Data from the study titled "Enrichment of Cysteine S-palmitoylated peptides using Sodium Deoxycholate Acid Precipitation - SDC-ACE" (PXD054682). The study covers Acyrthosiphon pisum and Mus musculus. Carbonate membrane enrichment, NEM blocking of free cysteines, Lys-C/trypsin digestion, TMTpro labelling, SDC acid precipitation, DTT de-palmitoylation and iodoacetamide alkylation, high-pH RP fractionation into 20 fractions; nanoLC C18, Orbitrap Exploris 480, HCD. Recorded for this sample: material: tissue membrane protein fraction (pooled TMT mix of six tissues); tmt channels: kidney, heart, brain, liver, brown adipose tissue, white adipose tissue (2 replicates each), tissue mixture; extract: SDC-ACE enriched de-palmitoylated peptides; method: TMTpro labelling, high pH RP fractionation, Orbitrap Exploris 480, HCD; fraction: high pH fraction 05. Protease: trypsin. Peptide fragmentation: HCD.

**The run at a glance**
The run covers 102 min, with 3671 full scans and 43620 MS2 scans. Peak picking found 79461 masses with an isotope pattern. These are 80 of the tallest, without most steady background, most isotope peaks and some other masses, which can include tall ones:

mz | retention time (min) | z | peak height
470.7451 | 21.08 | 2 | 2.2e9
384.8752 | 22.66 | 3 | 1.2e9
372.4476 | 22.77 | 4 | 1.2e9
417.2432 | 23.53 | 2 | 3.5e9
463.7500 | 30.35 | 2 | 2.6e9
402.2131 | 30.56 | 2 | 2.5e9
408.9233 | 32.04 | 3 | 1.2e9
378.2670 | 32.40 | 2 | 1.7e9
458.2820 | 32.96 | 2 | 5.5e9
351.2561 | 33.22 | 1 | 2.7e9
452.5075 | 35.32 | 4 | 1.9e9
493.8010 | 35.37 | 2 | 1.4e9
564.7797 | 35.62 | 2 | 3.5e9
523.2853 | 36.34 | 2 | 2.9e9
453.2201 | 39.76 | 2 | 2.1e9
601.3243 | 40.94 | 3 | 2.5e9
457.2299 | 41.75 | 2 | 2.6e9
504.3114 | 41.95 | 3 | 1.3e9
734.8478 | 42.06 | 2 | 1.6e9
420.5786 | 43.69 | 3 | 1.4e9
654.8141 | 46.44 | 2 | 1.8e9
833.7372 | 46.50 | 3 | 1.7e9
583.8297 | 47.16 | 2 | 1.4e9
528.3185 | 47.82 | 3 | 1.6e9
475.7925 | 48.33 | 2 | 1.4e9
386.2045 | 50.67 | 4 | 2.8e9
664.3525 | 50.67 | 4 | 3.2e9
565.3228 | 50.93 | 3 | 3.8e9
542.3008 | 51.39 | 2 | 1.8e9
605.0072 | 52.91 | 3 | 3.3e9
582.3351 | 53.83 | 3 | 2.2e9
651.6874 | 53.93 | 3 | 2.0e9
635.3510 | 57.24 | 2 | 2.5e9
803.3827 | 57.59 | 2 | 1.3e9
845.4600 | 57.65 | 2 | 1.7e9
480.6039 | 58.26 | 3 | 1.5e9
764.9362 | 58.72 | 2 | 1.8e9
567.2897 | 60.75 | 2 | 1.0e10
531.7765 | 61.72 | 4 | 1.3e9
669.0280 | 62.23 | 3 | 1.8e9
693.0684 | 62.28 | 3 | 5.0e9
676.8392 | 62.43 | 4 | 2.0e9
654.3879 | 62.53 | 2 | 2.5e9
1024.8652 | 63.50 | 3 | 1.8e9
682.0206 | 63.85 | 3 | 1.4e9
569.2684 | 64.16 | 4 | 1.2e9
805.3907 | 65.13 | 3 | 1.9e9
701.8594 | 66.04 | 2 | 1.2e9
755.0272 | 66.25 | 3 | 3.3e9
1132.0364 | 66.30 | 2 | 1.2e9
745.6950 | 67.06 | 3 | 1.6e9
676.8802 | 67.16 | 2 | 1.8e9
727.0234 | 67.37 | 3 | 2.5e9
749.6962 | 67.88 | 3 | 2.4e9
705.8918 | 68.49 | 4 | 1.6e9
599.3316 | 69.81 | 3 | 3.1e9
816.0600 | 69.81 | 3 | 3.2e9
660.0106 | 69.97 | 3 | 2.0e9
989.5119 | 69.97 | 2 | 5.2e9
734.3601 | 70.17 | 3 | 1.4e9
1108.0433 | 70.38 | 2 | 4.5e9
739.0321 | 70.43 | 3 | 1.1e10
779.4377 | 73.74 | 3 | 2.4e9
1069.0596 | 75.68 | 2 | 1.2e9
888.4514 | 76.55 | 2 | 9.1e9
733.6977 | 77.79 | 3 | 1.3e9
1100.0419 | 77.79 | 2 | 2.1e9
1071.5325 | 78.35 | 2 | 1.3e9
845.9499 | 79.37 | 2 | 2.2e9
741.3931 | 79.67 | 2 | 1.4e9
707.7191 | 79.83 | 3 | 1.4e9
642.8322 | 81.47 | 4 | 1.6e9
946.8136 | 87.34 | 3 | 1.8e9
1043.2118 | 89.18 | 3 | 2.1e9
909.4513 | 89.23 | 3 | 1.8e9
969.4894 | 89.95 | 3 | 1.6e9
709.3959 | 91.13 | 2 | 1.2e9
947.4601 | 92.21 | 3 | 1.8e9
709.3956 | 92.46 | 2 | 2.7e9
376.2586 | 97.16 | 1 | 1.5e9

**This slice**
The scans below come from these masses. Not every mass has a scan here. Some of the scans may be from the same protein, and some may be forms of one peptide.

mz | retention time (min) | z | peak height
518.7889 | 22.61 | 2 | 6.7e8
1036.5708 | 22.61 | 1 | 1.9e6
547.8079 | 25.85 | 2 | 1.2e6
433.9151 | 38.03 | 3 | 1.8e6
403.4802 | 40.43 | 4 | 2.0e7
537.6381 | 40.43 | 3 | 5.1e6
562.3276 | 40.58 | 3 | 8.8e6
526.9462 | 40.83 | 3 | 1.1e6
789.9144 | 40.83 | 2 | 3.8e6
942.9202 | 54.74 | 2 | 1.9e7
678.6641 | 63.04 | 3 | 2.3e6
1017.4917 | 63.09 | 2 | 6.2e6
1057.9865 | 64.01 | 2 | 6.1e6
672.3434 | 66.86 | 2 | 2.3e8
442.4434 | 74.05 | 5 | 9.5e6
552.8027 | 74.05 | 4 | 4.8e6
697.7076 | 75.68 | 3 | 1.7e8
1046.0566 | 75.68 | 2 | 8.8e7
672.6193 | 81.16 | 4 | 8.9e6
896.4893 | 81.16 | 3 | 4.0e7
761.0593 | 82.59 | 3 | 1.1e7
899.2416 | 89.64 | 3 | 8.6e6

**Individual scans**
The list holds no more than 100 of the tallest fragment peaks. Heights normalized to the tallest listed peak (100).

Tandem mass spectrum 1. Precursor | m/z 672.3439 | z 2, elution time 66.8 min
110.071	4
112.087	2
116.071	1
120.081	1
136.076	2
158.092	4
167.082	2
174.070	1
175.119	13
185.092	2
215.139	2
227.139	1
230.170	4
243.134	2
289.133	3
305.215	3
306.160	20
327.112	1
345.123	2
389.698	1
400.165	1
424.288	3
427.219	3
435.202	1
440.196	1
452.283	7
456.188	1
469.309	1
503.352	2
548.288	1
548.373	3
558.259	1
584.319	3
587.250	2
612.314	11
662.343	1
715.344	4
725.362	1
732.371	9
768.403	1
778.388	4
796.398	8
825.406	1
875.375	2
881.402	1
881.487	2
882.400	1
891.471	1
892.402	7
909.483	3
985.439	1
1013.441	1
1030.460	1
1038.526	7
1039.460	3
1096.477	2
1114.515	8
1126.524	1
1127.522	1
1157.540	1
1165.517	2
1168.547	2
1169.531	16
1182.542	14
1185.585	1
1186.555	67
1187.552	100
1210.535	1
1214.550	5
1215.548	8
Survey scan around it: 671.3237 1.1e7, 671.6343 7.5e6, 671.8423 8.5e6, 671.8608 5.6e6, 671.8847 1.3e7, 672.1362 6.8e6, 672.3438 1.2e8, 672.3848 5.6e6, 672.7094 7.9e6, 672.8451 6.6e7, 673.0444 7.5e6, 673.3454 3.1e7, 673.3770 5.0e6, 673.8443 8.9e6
Top candidate: (tmtpro)-FC(cam)PSIEMR
ID confidence: 0.99
Source protein: Urocanate hydratase (Uroc1, Q8VC12)
Peaks accounted for: {"306.160": "y2", "175.119": "y1", "612.314": "b2", "732.371": "y6", "796.398": "b4", "452.283": "b1", "1038.526": "b6", "892.402": "y7", "778.388": "b4-H2O", "715.344": "y6-NH3", "158.092": "y1-NH3", "909.483": "b5", "289.133": "y2-NH3", "427.219": "int. PSIE", "305.215": "whole tag", "584.319": "a2", "424.288": "a1", "881.487": "a5", "875.375": "y7-NH3", "345.123": "int. C(cam)PS", "112.087": "imm R-NH3", "435.202": "y3", "327.112": "int. C(cam)PS-H2O", "120.081": "imm F", "768.403": "a4", "558.259": "int. PSIEM", "548.288": "y4", "891.471": "b5-H2O"}

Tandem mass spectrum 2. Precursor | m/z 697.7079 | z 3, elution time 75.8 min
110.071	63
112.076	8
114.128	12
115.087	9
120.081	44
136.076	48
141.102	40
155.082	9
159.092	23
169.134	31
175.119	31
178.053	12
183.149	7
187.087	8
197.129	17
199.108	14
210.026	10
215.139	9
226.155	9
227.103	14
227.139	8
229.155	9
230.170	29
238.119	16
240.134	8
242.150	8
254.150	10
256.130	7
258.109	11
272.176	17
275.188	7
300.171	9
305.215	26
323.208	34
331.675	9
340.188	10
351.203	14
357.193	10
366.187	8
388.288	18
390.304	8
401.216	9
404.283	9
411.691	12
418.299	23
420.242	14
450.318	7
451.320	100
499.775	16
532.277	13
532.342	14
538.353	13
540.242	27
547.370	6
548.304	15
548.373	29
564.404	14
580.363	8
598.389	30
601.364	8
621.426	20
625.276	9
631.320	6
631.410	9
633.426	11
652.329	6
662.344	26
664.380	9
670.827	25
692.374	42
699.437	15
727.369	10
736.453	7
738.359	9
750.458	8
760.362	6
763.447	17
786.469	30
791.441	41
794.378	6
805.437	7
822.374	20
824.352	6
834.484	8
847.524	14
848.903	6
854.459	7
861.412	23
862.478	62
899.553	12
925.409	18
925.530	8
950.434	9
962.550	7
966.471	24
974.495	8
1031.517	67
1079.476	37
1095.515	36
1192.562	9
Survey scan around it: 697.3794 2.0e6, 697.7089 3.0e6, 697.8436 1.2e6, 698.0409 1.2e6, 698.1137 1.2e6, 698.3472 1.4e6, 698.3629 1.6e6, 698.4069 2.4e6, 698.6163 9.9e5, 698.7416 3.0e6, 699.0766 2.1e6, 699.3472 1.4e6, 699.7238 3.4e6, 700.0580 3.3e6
Top candidate: (tmtpro)-DQNC(cam)QEILSTFK(tmtpro)
ID confidence: 0.99
Source protein: ADP-ribosyl cyclase/cyclic ADP-ribose hydrolase 1 (Cd38, P56528)
Peaks accounted for: {"451.320": "y1", "120.081": "imm F", "1079.476": "b6", "598.389": "y2", "786.469": "y4", "662.344": "b3", "305.215": "whole tag", "822.374": "b4", "699.437": "y3", "548.304": "b2", "420.242": "b1", "899.553": "y5", "950.434": "b5", "1192.562": "b7", "794.378": "a4"}

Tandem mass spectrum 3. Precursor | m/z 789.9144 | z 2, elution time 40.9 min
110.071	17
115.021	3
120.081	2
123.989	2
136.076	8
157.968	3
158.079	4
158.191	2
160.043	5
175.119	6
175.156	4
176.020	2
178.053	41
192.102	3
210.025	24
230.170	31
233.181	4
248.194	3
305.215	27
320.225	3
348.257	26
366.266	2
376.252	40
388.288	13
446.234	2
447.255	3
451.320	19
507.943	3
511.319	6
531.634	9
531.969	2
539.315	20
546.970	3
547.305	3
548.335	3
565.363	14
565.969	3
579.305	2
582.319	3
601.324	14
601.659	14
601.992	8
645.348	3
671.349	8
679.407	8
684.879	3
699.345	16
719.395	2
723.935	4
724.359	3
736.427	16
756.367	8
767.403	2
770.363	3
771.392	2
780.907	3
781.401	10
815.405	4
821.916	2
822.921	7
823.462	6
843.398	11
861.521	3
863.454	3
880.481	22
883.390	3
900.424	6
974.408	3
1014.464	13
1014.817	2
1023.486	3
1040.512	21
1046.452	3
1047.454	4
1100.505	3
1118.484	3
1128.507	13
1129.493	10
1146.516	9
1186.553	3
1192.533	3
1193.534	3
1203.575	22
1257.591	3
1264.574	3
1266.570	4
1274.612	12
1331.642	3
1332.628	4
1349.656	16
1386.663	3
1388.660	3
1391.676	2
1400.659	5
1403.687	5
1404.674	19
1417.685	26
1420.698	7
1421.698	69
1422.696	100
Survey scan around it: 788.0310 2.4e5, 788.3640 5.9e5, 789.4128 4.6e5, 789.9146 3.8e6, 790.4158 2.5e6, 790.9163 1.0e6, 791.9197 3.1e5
Top candidate: (tmtpro)-AYC(cam)GSGNNK(tmtpro)
ID confidence: 0.99
Source protein: 26S proteasome non-ATPase regulatory subunit 1 (Psmd1, Q3TXS7)
Peaks accounted for: {"376.252": "b1", "305.215": "whole tag", "348.257": "a1", "880.481": "y6", "1203.575": "y8", "1040.512": "y7", "539.315": "b2", "451.320": "y1", "699.345": "b3", "736.427": "y4", "565.363": "y2", "1128.507": "b8", "1014.464": "b7", "843.398": "b5", "781.401": "precursor-NH3^2+", "679.407": "y3", "136.076": "imm Y", "671.349": "a3", "756.367": "b4", "823.462": "y5", "511.319": "a2", "900.424": "b6", "815.405": "a5", "863.454": "y6-NH3", "1186.553": "y8-NH3", "1023.486": "y7-NH3", "780.907": "precursor-H2O^2+", "1100.505": "a8", "548.335": "y2-NH3", "719.395": "y4-NH3"}

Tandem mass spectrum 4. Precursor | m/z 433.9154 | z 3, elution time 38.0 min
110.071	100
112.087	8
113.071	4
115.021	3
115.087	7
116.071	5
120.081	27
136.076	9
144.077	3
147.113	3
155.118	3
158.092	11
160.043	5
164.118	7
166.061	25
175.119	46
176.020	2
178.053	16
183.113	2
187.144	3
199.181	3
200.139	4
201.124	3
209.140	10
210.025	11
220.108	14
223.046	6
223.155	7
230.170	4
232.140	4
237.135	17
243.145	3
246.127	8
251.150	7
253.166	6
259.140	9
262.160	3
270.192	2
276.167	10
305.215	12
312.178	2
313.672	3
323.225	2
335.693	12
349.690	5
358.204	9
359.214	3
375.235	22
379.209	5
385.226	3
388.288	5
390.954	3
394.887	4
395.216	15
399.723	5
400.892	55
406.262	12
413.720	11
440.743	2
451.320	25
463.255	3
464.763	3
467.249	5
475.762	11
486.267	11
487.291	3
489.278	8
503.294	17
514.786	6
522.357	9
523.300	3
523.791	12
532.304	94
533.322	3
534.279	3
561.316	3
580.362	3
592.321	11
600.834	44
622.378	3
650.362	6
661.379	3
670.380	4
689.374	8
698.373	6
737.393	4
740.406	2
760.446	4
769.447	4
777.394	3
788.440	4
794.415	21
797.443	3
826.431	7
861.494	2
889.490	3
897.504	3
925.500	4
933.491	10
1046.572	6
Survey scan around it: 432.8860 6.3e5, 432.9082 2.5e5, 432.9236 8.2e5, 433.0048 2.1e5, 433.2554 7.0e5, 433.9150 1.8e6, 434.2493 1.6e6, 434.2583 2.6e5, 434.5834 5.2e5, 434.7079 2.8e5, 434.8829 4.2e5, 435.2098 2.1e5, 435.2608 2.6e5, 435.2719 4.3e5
Top candidate: VHLRGSFQVTR
ID confidence: 0.99
Source protein: Peroxisomal multifunctional enzyme type 2 (Hsd17b4, P51660)
Peaks accounted for: {"110.071": "imm H", "532.304": "y9^2+", "400.892": "y10^3+", "175.119": "y1", "600.834": "y10^2+", "120.081": "imm F", "375.235": "y3", "794.415": "y7", "503.294": "y4", "237.135": "b2", "523.791": "y9-NH3^2+", "486.267": "y4-NH3", "158.092": "y1-NH3", "475.762": "y8^2+", "592.321": "y10-NH3^2+", "276.167": "y2", "933.491": "y8-NH3", "209.140": "a2", "259.140": "y2-NH3", "112.087": "imm R-NH3", "223.155": "int. HL-CO", "251.150": "int. HL", "1046.572": "y9-NH3", "467.249": "y8-NH3^2+", "925.500": "b8", "769.447": "a7", "737.393": "y6", "797.443": "b7", "201.124": "int. VT", "523.300": "y9-H2O^2+", "243.145": "y4-H2O^2+", "463.255": "b8^2+", "897.504": "a8", "777.394": "y7-NH3", "183.113": "int. VT-H2O", "270.192": "int. LR"}

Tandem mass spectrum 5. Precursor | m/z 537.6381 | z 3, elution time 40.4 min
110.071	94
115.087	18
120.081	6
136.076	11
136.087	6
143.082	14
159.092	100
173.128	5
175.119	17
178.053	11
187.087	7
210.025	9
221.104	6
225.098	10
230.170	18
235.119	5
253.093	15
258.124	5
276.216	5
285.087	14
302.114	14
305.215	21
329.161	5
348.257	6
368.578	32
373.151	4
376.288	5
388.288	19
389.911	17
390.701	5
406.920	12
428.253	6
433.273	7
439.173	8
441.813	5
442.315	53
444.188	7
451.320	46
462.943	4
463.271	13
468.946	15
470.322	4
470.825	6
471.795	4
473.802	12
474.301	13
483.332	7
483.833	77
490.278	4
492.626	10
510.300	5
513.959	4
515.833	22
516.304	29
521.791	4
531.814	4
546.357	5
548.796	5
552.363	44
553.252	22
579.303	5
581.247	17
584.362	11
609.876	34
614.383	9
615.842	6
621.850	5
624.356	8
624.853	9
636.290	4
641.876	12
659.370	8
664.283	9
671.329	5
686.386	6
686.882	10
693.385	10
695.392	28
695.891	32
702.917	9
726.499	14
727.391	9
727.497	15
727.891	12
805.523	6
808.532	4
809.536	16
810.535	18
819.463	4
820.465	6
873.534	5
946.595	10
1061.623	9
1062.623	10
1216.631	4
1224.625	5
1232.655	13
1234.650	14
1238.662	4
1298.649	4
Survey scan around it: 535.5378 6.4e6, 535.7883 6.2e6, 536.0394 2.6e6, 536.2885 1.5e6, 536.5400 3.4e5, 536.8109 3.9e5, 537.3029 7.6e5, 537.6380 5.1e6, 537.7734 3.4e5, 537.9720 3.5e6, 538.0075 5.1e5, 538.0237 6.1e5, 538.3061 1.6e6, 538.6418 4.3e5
Top candidate: AAWDHM(ox)K(tmtpro)K(tmtpro)
ID confidence: 0.99
Source protein: Peroxisomal multifunctional enzyme type 2 (Hsd17b4, P51660)
Peaks accounted for: {"159.092": "imm W", "110.071": "imm H", "483.833": "y3-CH4SO^2+", "442.315": "y2^2+", "451.320": "y1", "552.363": "y4-CH4SO^2+", "609.876": "y5-CH4SO^2+", "516.304": "precursor-CH4SO^3+", "515.833": "y3^2+", "553.252": "a5", "305.215": "whole tag", "115.087": "a2", "581.247": "b5", "143.082": "b2", "641.876": "y5^2+", "584.362": "y4^2+", "664.283": "b6-CH4SO", "439.173": "int. WDH", "444.188": "b4", "428.253": "y5^3+", "329.161": "b3", "513.959": "y7^3+", "373.151": "int. AWD", "490.278": "y6^3+"}

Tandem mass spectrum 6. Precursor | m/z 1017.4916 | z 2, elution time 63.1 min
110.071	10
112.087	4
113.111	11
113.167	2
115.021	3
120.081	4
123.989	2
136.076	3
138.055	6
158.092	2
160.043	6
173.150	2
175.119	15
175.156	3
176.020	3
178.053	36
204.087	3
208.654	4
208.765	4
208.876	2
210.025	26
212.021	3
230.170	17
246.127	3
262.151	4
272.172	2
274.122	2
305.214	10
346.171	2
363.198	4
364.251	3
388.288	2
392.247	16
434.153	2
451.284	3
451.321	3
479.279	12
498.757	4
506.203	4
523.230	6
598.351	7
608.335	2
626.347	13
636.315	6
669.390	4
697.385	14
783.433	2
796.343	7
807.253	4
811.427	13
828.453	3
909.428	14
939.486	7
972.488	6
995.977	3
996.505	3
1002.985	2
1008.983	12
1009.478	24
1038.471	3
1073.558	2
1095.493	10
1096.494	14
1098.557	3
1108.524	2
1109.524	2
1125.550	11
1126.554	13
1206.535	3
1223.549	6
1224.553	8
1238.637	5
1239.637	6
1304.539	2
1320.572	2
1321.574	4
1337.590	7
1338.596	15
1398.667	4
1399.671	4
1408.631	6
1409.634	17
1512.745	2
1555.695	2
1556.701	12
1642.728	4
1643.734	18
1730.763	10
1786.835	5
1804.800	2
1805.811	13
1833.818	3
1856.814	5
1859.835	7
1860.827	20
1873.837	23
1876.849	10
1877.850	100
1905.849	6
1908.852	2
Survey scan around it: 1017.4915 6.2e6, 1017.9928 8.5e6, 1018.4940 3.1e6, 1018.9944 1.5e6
Top candidate: (tmtpro)-SSFANQGEIC(cam)LC(cam)TSR
ID confidence: 0.99
Source protein: 2-aminomuconic semialdehyde dehydrogenase (Aldh8a1, Q8BH00)
Peaks accounted for: {"1009.478": "precursor-NH3^2+ isotope", "392.247": "b1", "175.119": "y1", "697.385": "b4", "1096.494": "y9 isotope", "909.428": "y7", "1126.554": "b8 isotope", "811.427": "b5", "626.347": "b3", "479.279": "b2", "1008.983": "precursor-NH3^2+", "1125.550": "b8", "1095.493": "y9", "305.214": "whole tag", "1224.553": "y10 isotope", "796.343": "y6", "598.351": "a3", "1337.590": "y11", "939.486": "b6", "1239.637": "b9 isotope", "1223.549": "y10", "1408.631": "y12", "636.315": "y5", "523.230": "y4", "1238.637": "b9", "363.198": "y3", "669.390": "a4", "262.151": "y2", "1399.671": "b10 isotope", "506.203": "y4-NH3", "1642.728": "y14", "1398.667": "b10", "120.081": "imm F", "112.087": "imm R-NH3", "996.505": "b7", "1206.535": "y10-NH3", "364.251": "a1", "1038.471": "y8", "451.284": "a2", "1555.695": "y13", "158.092": "y1-NH3", "1109.524": "b8-NH3 isotope", "1108.524": "b8-NH3", "434.153": "int. C(cam)LC(cam)", "1320.572": "y11-NH3", "346.171": "y3-NH3", "608.335": "b3-H2O", "783.433": "a5"}

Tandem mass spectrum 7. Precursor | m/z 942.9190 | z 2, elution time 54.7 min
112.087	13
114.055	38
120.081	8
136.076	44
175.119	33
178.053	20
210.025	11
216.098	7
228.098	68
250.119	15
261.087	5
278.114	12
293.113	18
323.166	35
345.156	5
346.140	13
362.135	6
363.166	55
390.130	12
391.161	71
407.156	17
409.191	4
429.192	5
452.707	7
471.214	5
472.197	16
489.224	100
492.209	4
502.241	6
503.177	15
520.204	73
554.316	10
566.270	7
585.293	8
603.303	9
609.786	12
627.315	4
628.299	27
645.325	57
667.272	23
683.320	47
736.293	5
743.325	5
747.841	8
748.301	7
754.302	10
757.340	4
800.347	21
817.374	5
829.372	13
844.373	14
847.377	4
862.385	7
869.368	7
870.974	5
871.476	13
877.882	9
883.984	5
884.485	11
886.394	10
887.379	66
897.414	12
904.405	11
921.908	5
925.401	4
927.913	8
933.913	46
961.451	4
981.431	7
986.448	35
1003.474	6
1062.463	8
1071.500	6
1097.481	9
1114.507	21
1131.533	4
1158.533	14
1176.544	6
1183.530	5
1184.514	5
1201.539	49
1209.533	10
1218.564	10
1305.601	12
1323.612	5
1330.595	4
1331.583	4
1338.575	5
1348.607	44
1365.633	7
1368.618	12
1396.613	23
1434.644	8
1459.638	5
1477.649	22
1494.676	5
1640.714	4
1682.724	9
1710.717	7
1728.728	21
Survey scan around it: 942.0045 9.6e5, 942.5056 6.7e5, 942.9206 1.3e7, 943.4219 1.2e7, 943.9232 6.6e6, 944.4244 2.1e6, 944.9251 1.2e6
Top candidate: (ac)-ANYEFSQVSGDRPGC(cam)R
ID confidence: 0.99
Source protein: ADP-ribosyl cyclase/cyclic ADP-ribose hydrolase 1 (Cd38, P56528)
Peaks accounted for: {"489.224": "y4", "520.204": "b4", "391.161": "b3", "228.098": "b2", "887.379": "y8-NH3", "645.325": "y5", "363.166": "a3", "1201.539": "y11-NH3", "683.320": "y12^2+", "933.913": "precursor-H2O^2+", "1348.607": "y12-NH3", "136.076": "imm Y", "114.055": "b1", "986.448": "y9-NH3", "175.119": "y1", "628.299": "y5-NH3", "667.272": "b5", "1396.613": "b12", "1477.649": "y13-NH3", "800.347": "y7-NH3", "1114.507": "y10-NH3", "293.113": "int. YE", "407.156": "int. NYE", "472.197": "y4-NH3", "250.119": "int. NY-CO", "503.177": "b4-NH3", "829.372": "y14^2+", "112.087": "imm R-NH3", "278.114": "int. NY", "609.786": "y11^2+", "1368.618": "a12", "904.405": "y8", "1218.564": "y11", "886.394": "y15^2+", "754.302": "b6", "877.882": "y15-NH3^2+", "1682.724": "a15", "747.841": "y13^2+", "120.081": "imm F", "981.431": "b8", "452.707": "y8^2+", "216.098": "int. SQ", "1710.717": "b15", "1365.633": "y12", "566.270": "y10^2+", "1003.474": "y9", "502.241": "y9^2+", "736.293": "b6-H2O", "743.325": "y6-NH3", "471.214": "y4-H2O", "817.374": "y7", "1494.676": "y13", "1640.714": "y14-NH3", "492.209": "a4", "1131.533": "y10"}

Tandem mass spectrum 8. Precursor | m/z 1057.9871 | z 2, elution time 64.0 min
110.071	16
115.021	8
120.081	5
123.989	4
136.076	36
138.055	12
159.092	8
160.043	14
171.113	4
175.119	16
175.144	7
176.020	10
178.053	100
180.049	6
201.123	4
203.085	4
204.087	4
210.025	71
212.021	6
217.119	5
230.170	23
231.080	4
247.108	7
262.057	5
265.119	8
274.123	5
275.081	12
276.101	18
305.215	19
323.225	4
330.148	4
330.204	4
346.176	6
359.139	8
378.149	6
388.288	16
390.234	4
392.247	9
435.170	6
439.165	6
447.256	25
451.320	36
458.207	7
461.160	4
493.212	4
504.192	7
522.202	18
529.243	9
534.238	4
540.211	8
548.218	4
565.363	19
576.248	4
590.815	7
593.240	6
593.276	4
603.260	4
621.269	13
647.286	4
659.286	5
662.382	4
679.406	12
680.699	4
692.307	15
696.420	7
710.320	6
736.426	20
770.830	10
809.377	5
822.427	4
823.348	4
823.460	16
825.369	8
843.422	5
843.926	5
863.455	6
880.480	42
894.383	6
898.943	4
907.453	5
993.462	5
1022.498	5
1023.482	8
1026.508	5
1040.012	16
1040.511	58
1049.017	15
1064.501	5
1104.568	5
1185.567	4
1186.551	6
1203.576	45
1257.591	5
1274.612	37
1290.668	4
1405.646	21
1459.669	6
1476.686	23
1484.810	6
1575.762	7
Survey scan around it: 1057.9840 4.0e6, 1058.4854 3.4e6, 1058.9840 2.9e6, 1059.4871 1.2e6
Relative to scan 3, this peptide measures about 536.15 Da heavier. The peaks in common include scan 3's y1, y2, y3, y4, y5, y6, y7 and y8.
Top candidate: SGMYTVAMAYC(cam)GSGNNK(tmtpro)
ID confidence: 0.99
Source protein: 26S proteasome non-ATPase regulatory subunit 1 (Psmd1, Q3TXS7)
Peaks accounted for: {"1040.511": "y7", "1203.576": "y8", "880.480": "y6", "1274.612": "y9", "451.320": "y1", "136.076": "imm Y", "1476.686": "y11", "1405.646": "y10", "736.426": "y4", "305.215": "whole tag", "565.363": "y2", "522.202": "b5-H2O", "276.101": "b3", "823.460": "y5", "692.307": "b7-H2O", "621.269": "b6-H2O", "679.406": "y3", "265.119": "int. YT", "540.211": "b5", "1023.482": "y7-NH3", "1575.762": "y12", "247.108": "int. YT-H2O", "863.455": "y6-NH3", "710.320": "b7", "439.165": "b4", "894.383": "b9-H2O", "1459.669": "y11-NH3", "1186.551": "y8-NH3", "1022.498": "y7-H2O", "1257.591": "y9-NH3", "274.123": "int. AMA", "823.348": "b8-H2O", "1185.567": "y8-H2O", "171.113": "int. VA", "662.382": "y3-NH3", "201.123": "int. TV", "203.085": "int. AM"}

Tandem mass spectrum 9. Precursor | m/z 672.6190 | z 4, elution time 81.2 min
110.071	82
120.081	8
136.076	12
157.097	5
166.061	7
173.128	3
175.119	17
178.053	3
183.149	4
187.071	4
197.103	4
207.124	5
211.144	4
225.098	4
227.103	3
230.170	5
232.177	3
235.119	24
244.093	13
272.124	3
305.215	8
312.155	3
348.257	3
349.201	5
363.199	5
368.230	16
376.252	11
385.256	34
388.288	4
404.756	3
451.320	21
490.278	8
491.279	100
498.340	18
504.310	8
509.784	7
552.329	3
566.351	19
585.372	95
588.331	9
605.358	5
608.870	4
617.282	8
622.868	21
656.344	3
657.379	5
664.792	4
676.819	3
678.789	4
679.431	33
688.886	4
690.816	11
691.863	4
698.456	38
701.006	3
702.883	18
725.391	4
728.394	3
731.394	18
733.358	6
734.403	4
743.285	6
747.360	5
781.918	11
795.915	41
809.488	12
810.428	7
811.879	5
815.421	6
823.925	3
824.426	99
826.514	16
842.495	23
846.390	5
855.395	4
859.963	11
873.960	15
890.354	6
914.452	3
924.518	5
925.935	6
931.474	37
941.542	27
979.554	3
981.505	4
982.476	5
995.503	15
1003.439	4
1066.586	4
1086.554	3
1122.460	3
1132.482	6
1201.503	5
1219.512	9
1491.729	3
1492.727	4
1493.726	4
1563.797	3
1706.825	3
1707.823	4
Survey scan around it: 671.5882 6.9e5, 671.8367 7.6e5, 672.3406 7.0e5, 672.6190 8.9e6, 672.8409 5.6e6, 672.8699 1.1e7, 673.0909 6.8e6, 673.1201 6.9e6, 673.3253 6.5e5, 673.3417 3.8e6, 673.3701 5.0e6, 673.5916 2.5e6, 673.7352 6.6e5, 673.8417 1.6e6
Top candidate: (tmtpro)-AQTEGARILC(cam)GEGVDQLSLPLR
ID confidence: 0.99
Source protein: 2-aminomuconic semialdehyde dehydrogenase (Aldh8a1, Q8BH00)
Peaks accounted for: {"824.426": "b13^2+", "585.372": "y5", "795.915": "b12^2+", "698.456": "y6", "931.474": "b15^2+", "385.256": "y3", "941.542": "y8", "622.868": "b9^2+", "498.340": "y4", "731.394": "b11^2+", "702.883": "b10^2+", "175.119": "y1", "826.514": "y7", "368.230": "y3-NH3", "873.960": "b14^2+", "995.503": "b16^2+", "244.093": "int. DQ", "809.488": "y7-NH3", "376.252": "b1", "588.331": "b3-NH3", "504.310": "b2", "305.215": "whole tag", "509.784": "b7^2+", "815.421": "b13-H2O^2+", "924.518": "y8-NH3", "157.097": "int. GV", "605.358": "b3", "183.149": "int. LP-CO", "187.071": "int. EG", "734.403": "b4", "211.144": "int. LP", "272.124": "int. GVD", "404.756": "y7-H2O^2+", "348.257": "a1", "1086.554": "b18-H2O^2+"}

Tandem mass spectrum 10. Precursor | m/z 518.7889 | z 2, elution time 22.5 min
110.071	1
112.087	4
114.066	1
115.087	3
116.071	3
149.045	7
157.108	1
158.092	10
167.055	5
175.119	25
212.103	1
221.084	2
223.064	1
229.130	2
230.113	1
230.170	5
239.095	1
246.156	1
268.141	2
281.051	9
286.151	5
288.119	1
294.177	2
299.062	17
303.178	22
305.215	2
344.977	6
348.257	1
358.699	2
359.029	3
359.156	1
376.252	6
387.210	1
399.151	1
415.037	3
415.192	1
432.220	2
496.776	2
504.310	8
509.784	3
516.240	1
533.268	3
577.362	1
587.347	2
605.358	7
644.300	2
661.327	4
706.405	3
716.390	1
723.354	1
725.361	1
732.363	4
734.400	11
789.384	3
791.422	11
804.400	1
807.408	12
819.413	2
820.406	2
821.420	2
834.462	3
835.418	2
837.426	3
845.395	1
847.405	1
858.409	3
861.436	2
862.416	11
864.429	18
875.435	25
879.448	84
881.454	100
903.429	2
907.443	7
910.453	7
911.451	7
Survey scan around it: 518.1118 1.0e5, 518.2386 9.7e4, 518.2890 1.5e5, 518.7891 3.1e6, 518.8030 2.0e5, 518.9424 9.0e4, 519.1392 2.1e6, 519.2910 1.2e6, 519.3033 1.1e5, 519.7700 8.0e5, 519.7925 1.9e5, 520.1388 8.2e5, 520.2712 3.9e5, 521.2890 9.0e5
Compared with scan 9, the neutral mass is about 1650.88 Da lighter. The peaks in common include scan 9's b1, b2, b3, b4 and y1.
Top candidate: (tmtpro)-AQTEGAR
ID confidence: 0.99
Source protein: 2-aminomuconic semialdehyde dehydrogenase (Aldh8a1, Q8BH00)
Peaks accounted for: {"175.119": "y1", "303.178": "y3", "734.400": "b4", "791.422": "b5", "158.092": "y1-NH3", "504.310": "b2", "605.358": "b3", "376.252": "b1", "286.151": "y3-NH3", "661.327": "y6", "112.087": "imm R-NH3", "533.268": "y5", "706.405": "a4", "509.784": "precursor-H2O^2+", "305.215": "whole tag", "229.130": "y2-NH3", "432.220": "y4", "587.347": "b3-H2O", "644.300": "y6-NH3", "415.192": "y4-NH3", "348.257": "a1", "516.240": "y5-NH3", "716.390": "b4-H2O", "359.156": "int. QTE", "577.362": "a3", "157.108": "y1-H2O", "246.156": "y2", "288.119": "int. TEG"}

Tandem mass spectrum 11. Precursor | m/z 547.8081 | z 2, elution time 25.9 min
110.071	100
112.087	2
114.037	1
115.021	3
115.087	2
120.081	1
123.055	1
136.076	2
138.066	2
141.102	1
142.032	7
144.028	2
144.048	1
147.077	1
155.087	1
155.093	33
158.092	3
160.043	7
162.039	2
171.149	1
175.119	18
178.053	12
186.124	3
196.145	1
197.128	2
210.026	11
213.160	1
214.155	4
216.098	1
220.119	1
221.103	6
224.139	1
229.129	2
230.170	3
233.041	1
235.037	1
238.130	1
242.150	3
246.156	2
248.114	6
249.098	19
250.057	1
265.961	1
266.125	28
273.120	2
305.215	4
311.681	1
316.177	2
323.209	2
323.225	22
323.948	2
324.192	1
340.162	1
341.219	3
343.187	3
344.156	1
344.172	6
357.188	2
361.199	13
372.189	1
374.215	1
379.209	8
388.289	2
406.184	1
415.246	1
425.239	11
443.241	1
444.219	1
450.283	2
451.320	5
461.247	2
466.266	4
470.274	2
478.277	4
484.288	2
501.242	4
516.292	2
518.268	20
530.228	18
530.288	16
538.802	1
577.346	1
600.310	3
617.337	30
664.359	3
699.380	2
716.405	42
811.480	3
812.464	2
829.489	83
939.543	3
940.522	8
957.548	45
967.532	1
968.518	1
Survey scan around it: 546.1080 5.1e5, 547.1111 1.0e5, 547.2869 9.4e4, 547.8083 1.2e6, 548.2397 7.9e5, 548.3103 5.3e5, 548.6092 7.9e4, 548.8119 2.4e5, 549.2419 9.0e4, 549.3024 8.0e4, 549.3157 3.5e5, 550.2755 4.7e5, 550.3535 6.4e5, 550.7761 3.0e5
Top candidate: HQLVVGSQAR
ID confidence: 0.99
Source protein: Urocanate hydratase (Uroc1, Q8VC12)
Peaks accounted for: {"110.071": "imm H", "829.489": "y8", "957.548": "y9", "716.405": "y7", "617.337": "y6", "266.125": "b2", "518.268": "y5", "249.098": "b2-NH3", "175.119": "y1", "940.522": "y9-NH3", "379.209": "b3", "248.114": "b2-H2O", "478.277": "b4", "214.155": "int. QL-CO", "501.242": "y5-NH3", "158.092": "y1-NH3", "939.543": "y9-H2O", "242.150": "int. QL", "341.219": "int. QLV", "600.310": "y6-NH3", "811.480": "y8-H2O", "229.129": "y2-NH3", "112.087": "imm R-NH3", "470.274": "y9-H2O^2+", "246.156": "y2", "812.464": "y8-NH3", "461.247": "y4", "357.188": "y3-NH3", "699.380": "y7-NH3", "273.120": "int. GSQ", "450.283": "a4", "344.156": "int. GSQA", "443.241": "y4-H2O", "577.346": "b5", "374.215": "y3", "213.160": "int. LV", "216.098": "int. SQ", "415.246": "y8^2+", "444.219": "y4-NH3", "238.130": "a2", "372.189": "int. VGSQ", "538.802": "precursor-H2O^2+"}

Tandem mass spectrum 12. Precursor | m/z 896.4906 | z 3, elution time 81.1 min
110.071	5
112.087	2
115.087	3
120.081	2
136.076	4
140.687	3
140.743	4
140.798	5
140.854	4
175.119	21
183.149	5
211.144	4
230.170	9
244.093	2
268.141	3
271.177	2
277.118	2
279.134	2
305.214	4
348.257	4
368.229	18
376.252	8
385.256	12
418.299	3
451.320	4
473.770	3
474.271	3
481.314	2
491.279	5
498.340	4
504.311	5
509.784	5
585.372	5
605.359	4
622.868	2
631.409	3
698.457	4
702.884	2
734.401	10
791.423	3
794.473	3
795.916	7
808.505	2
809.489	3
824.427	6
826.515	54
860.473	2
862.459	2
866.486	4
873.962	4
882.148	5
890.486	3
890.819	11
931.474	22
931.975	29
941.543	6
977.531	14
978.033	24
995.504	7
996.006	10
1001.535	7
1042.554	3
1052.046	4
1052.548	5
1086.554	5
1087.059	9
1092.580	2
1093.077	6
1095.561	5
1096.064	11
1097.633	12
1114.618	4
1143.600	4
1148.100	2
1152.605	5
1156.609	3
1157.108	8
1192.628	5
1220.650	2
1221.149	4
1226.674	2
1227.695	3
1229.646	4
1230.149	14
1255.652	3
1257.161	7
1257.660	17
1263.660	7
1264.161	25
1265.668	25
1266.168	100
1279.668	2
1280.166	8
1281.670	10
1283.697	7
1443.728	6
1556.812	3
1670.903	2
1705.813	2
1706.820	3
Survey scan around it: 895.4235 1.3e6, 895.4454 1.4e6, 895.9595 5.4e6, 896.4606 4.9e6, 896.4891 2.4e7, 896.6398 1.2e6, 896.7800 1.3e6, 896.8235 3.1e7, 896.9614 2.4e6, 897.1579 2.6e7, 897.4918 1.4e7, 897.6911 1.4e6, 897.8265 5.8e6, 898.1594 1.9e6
The same neutral mass as scan 9, at another charge and at about the same time. The peaks in common include that scan's b16^2+, y1, y3, y4, y5, y6, y7 and y8.
Top candidate: (tmtpro)-AQTEGARILC(cam)GEGVDQLSLPLR
ID confidence: 0.99
Source protein: 2-aminomuconic semialdehyde dehydrogenase (Aldh8a1, Q8BH00)
Peaks accounted for: {"826.515": "y7", "931.975": "b15^2+ isotope", "978.033": "y18^2+ isotope", "931.474": "b15^2+", "175.119": "y1", "368.229": "y3-NH3", "1257.660": "b21^2+ isotope", "977.531": "y18^2+", "385.256": "y3", "1097.633": "y10", "890.819": "precursor-NH3^3+", "1096.064": "b18^2+ isotope", "996.006": "b16^2+ isotope", "734.401": "b4", "1087.059": "b18-NH3^2+", "1157.108": "y21^2+ isotope", "376.252": "b1", "1001.535": "b7-NH3", "995.504": "b16^2+", "1257.161": "b21^2+", "795.916": "b12^2+", "1283.697": "y12", "941.543": "y8", "1443.728": "y13", "824.427": "b13^2+", "1093.077": "y20^2+ isotope", "509.784": "b7^2+", "183.149": "int. LP-CO", "585.372": "y5", "1095.561": "b18^2+", "1052.548": "b17^2+ isotope", "504.311": "b2", "1086.554": "b18-H2O^2+", "305.214": "whole tag", "211.144": "int. LP", "498.340": "y4", "348.257": "a1", "1143.600": "b19-NH3^2+", "873.962": "b14^2+", "698.457": "y6", "1114.618": "b8-NH3", "605.359": "b3", "1052.046": "b17^2+", "1556.812": "y14", "809.489": "y7-NH3", "791.423": "b5", "1156.609": "y21^2+", "1227.695": "b9-NH3", "890.486": "precursor-H2O^3+", "862.459": "b6", "271.177": "y2-NH3", "622.868": "b9^2+", "808.505": "y7-H2O", "244.093": "int. DQ", "1092.580": "y20^2+", "702.884": "b10^2+", "481.314": "y4-NH3", "112.087": "imm R-NH3", "1148.100": "y21-NH3^2+", "1226.674": "y11"}

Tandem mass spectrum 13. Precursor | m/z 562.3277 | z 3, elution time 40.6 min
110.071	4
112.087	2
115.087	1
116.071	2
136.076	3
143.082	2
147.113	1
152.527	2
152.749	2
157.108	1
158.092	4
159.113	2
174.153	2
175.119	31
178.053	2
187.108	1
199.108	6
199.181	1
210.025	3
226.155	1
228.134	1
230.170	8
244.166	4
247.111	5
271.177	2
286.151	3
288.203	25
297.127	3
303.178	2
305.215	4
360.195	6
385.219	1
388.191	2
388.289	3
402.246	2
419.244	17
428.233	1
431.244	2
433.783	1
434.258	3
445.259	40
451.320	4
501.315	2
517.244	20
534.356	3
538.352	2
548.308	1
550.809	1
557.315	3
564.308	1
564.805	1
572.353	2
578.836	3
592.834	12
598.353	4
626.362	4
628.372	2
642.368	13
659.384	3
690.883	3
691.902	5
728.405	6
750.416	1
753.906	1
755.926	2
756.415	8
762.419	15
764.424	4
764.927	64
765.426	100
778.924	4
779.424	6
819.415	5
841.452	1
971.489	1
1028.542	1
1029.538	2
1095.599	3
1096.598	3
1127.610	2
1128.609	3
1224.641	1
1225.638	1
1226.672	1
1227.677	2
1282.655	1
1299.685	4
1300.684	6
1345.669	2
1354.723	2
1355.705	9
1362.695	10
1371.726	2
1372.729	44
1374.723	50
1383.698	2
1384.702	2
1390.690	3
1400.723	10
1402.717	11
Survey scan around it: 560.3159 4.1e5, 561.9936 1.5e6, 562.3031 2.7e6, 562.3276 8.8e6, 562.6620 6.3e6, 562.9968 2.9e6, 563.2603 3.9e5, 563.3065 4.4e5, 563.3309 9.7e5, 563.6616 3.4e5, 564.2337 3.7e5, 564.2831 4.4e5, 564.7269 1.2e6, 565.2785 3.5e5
Top candidate: (tmtpro)-EK(tmtpro)C(cam)SAVVQR
ID confidence: 0.99
Source protein: MORN repeat-containing protein 4 (Morn4, Q6PGF2)
Peaks accounted for: {"175.119": "y1", "642.368": "b6^2+", "592.834": "b5^2+", "691.902": "b7^2+", "819.415": "y7", "305.215": "whole tag", "626.362": "y8^2+", "158.092": "y1-NH3", "1096.598": "b4-NH3", "557.315": "b4^2+", "434.258": "b1", "659.384": "y6", "286.151": "y2-NH3", "112.087": "imm R-NH3", "755.926": "b8^2+", "402.246": "y3", "572.353": "y5", "303.178": "y2", "501.315": "y4", "433.783": "b2^2+", "548.308": "b4-H2O^2+", "157.108": "y1-H2O", "385.219": "y3-NH3"}

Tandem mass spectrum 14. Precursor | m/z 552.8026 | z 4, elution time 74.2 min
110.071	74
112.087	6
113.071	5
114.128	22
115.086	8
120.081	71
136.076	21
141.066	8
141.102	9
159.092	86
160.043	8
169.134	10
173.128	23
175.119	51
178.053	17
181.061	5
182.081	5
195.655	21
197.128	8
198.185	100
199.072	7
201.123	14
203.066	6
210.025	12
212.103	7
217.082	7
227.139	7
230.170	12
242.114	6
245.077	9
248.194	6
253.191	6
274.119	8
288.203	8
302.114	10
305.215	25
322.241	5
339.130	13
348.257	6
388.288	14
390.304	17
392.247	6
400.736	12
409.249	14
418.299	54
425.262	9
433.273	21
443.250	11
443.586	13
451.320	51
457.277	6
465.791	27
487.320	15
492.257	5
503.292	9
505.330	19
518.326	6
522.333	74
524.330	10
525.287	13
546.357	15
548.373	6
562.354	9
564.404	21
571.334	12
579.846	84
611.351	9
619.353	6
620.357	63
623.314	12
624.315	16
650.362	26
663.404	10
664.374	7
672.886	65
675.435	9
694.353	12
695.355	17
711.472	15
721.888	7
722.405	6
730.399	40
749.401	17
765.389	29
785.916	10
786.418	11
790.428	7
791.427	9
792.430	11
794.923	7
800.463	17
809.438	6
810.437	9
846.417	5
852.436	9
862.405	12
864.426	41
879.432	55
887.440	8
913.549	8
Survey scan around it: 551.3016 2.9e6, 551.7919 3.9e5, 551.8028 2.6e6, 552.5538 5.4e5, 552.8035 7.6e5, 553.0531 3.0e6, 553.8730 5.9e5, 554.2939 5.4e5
Top candidate: (tmtpro)-ISDEDWDIIHRVHLR
ID confidence: 0.99
Source protein: Peroxisomal multifunctional enzyme type 2 (Hsd17b4, P51660)
Peaks accounted for: {"159.092": "imm W", "579.846": "y9^2+", "522.333": "y8^2+", "110.071": "imm H", "672.886": "y10^2+", "620.357": "b3", "418.299": "b1", "175.119": "y1", "864.426": "b5", "730.399": "y11^2+", "465.791": "y7^2+", "305.215": "whole tag", "505.330": "b2", "800.463": "y6-NH3", "749.401": "b4", "390.304": "a1", "487.320": "b2-H2O", "409.249": "y6^2+", "571.334": "y9-NH3^2+", "400.736": "y6-NH3^2+", "786.418": "y12-H2O^2+ isotope", "302.114": "int. DW", "663.404": "y5-NH3", "524.330": "y4", "785.916": "y12-H2O^2+", "245.077": "int. DE", "425.262": "y3", "852.436": "y13^2+", "913.549": "y7-NH3", "288.203": "y2", "274.119": "int. DW-CO", "887.440": "y14-NH3^2+", "217.082": "int. DE-CO", "794.923": "y12^2+", "721.888": "y11-NH3^2+", "664.374": "y10-NH3^2+", "203.066": "int. SD", "457.277": "y7-NH3^2+", "112.087": "imm R-NH3", "846.417": "b5-H2O"}

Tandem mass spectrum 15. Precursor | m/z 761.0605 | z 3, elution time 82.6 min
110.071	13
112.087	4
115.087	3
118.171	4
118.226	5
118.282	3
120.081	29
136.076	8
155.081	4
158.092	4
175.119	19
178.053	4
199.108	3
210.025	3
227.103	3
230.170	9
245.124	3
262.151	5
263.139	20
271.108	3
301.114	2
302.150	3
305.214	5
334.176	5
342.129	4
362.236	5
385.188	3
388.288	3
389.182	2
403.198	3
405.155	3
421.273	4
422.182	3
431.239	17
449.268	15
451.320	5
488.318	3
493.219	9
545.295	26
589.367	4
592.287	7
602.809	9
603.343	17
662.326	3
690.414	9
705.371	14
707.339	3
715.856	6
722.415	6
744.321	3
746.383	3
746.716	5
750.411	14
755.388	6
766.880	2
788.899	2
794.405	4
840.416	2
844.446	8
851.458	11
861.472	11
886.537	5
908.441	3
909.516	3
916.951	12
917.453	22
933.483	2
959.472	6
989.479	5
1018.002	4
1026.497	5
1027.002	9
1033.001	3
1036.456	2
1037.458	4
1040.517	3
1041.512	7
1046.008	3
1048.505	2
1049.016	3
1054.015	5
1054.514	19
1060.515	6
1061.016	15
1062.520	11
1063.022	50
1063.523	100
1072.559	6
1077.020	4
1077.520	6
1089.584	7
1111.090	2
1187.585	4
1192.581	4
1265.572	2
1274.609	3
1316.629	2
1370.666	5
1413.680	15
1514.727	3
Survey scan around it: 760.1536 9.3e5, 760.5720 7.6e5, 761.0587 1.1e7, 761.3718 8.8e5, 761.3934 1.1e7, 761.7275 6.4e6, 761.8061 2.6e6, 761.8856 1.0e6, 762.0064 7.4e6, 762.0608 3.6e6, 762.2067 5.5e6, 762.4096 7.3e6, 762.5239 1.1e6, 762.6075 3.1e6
Top candidate: (tmtpro)-GSPGFTPEDLDRLVAC(cam)SR
ID confidence: 0.99
Source protein: Breast cancer anti-estrogen resistance protein 1 (Bcar1, Q61140)
Peaks accounted for: {"120.081": "imm F", "545.295": "y9^2+", "917.453": "y16^2+ isotope", "175.119": "y1", "431.239": "y7^2+", "603.343": "b4", "1413.680": "y12-NH3", "449.268": "b2", "750.411": "b5", "705.371": "y6", "916.951": "y16^2+", "851.458": "b6", "861.472": "y7", "602.809": "y10^2+", "493.219": "y4", "844.446": "y7-NH3", "1089.584": "y9", "592.287": "y5", "715.856": "y12^2+", "755.388": "precursor-NH3^3+", "722.415": "a5", "1072.559": "y9-NH3", "959.472": "y8-NH3", "305.214": "whole tag", "362.236": "b1", "262.151": "y2", "1187.585": "y10-NH3", "112.087": "imm R-NH3", "158.092": "y1-NH3", "342.129": "int. PED", "421.273": "a2", "1192.581": "b9", "302.150": "int. PGF", "403.198": "int. PGFT", "245.124": "y2-NH3", "707.339": "y12-NH3^2+", "908.441": "y16-NH3^2+", "1514.727": "y13-NH3", "405.155": "y3-NH3", "422.182": "y3", "1316.629": "y11-NH3", "389.182": "int. SPGF", "788.899": "b12^2+"}

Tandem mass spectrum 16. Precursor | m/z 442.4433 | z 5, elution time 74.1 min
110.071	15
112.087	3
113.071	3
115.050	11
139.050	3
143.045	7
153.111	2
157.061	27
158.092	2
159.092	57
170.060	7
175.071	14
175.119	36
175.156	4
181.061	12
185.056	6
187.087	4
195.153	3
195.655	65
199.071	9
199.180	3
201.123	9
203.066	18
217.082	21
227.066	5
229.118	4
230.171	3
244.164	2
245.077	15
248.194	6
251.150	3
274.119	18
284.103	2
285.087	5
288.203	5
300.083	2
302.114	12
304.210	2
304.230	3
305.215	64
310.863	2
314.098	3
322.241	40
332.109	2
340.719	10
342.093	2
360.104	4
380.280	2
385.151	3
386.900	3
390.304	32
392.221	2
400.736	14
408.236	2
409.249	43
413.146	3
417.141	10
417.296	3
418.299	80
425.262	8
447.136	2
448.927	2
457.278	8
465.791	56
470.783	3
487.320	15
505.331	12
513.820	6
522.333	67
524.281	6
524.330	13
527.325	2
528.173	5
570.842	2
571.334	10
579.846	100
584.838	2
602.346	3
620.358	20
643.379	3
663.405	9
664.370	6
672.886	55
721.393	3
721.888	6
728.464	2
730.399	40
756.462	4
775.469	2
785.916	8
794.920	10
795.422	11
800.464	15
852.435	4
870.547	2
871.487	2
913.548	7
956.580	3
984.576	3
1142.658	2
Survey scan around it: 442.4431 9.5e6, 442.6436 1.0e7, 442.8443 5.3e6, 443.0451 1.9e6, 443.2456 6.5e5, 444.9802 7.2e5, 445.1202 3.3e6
The same neutral mass as scan 14, in a different charge state and at about the same time. Shared peaks include that scan's y6^2+, y7^2+, y8^2+, y9^2+, y10^2+, y11^2+, y12^2+ and y13^2+.
Top candidate: (tmtpro)-ISDEDWDIIHRVHLR
ID confidence: 0.99
Source protein: Peroxisomal multifunctional enzyme type 2 (Hsd17b4, P51660)
Peaks accounted for: {"579.846": "y9^2+", "418.299": "b1", "522.333": "y8^2+", "305.215": "whole tag", "159.092": "imm W", "465.791": "y7^2+", "672.886": "y10^2+", "409.249": "y6^2+", "730.399": "y11^2+", "175.119": "y1", "390.304": "a1", "217.082": "int. DE-CO", "620.358": "b3", "203.066": "int. SD", "274.119": "int. DW-CO", "245.077": "int. DE", "487.320": "b2-H2O", "800.464": "y6-NH3", "110.071": "imm H", "175.071": "int. SD-CO", "400.736": "y6-NH3^2+", "524.330": "y4", "302.114": "int. DW", "505.331": "b2", "795.422": "y12^2+ isotope", "571.334": "y9-NH3^2+", "794.920": "y12^2+", "417.141": "int. DWD", "340.719": "y5^2+", "663.405": "y5-NH3", "201.123": "int. DI-CO", "457.278": "y7-NH3^2+", "425.262": "y3", "785.916": "y12-H2O^2+", "913.548": "y7-NH3", "513.820": "y8-NH3^2+", "664.370": "y10-NH3^2+", "721.888": "y11-NH3^2+", "185.056": "int. SD-H2O", "227.066": "int. DE-H2O", "288.203": "y2", "229.118": "int. DI", "360.104": "int. DED", "852.435": "y13^2+", "386.900": "y9^3+", "112.087": "imm R-NH3", "314.098": "int. SDE-H2O", "251.150": "int. IH", "721.393": "y11-H2O^2+", "602.346": "b3-H2O", "158.092": "y1-NH3", "447.136": "int. SDED", "448.927": "y10^3+", "310.863": "y7^3+", "332.109": "int. SDE", "342.093": "int. DED-H2O", "408.236": "y3-NH3", "570.842": "y9-H2O^2+"}

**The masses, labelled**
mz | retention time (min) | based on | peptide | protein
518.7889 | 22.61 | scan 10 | (tmtpro)-AQTEGAR | Aldh8a1
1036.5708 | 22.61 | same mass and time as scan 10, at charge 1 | (tmtpro)-AQTEGAR | Aldh8a1
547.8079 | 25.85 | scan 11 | HQLVVGSQAR | Uroc1
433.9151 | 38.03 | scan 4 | VHLRGSFQVTR | Hsd17b4
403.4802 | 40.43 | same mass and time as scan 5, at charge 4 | AAWDHM(ox)K(tmtpro)K(tmtpro) | Hsd17b4
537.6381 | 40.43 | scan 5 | AAWDHM(ox)K(tmtpro)K(tmtpro) | Hsd17b4
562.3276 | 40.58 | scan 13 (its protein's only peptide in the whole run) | (tmtpro)-EK(tmtpro)C(cam)SAVVQR | Morn4 (rests on one peptide)
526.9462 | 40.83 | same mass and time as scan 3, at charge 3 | (tmtpro)-AYC(cam)GSGNNK(tmtpro) | Psmd1
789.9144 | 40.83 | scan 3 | (tmtpro)-AYC(cam)GSGNNK(tmtpro) | Psmd1
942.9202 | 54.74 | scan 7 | (ac)-ANYEFSQVSGDRPGC(cam)R | Cd38
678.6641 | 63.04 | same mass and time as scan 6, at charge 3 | (tmtpro)-SSFANQGEIC(cam)LC(cam)TSR | Aldh8a1
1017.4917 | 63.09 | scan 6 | (tmtpro)-SSFANQGEIC(cam)LC(cam)TSR | Aldh8a1
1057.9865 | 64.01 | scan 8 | SGMYTVAMAYC(cam)GSGNNK(tmtpro) | Psmd1
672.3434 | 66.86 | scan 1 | (tmtpro)-FC(cam)PSIEMR | Uroc1
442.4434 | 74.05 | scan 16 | (tmtpro)-ISDEDWDIIHRVHLR | Hsd17b4
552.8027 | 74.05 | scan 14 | (tmtpro)-ISDEDWDIIHRVHLR | Hsd17b4
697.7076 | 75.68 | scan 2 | (tmtpro)-DQNC(cam)QEILSTFK(tmtpro) | Cd38
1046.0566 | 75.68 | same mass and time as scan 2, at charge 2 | (tmtpro)-DQNC(cam)QEILSTFK(tmtpro) | Cd38
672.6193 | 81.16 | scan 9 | (tmtpro)-AQTEGARILC(cam)GEGVDQLSLPLR | Aldh8a1
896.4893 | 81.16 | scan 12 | (tmtpro)-AQTEGARILC(cam)GEGVDQLSLPLR | Aldh8a1
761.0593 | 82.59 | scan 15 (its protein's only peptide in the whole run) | (tmtpro)-GSPGFTPEDLDRLVAC(cam)SR | Bcar1 (rests on one peptide)
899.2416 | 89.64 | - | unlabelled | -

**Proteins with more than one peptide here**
- Scans 1 and 11: 2 peptides of Urocanate hydratase (Uroc1, Q8VC12). These scans cover residues 79-86 and 501-510 of its 676 residues.
- Scans 2 and 7: 2 peptides of ADP-ribosyl cyclase/cyclic ADP-ribose hydrolase 1 (Cd38, P56528). These scans cover residues 2-17 and 83-94 of its 304 residues.
- Scans 3 and 8: 2 peptides of 26S proteasome non-ATPase regulatory subunit 1 (Psmd1, Q3TXS7). These scans cover residues 581-597 of its 953 residues.
- Scans 4, 5, 14 and 16: 3 peptides of Peroxisomal multifunctional enzyme type 2 (Hsd17b4, P51660). These scans cover residues 111-140 of its 735 residues.
- Scans 6, 9, 10 and 12: 3 peptides of 2-aminomuconic semialdehyde dehydrogenase (Aldh8a1, Q8BH00). These scans cover residues 278-292 and 345-366 of its 487 residues.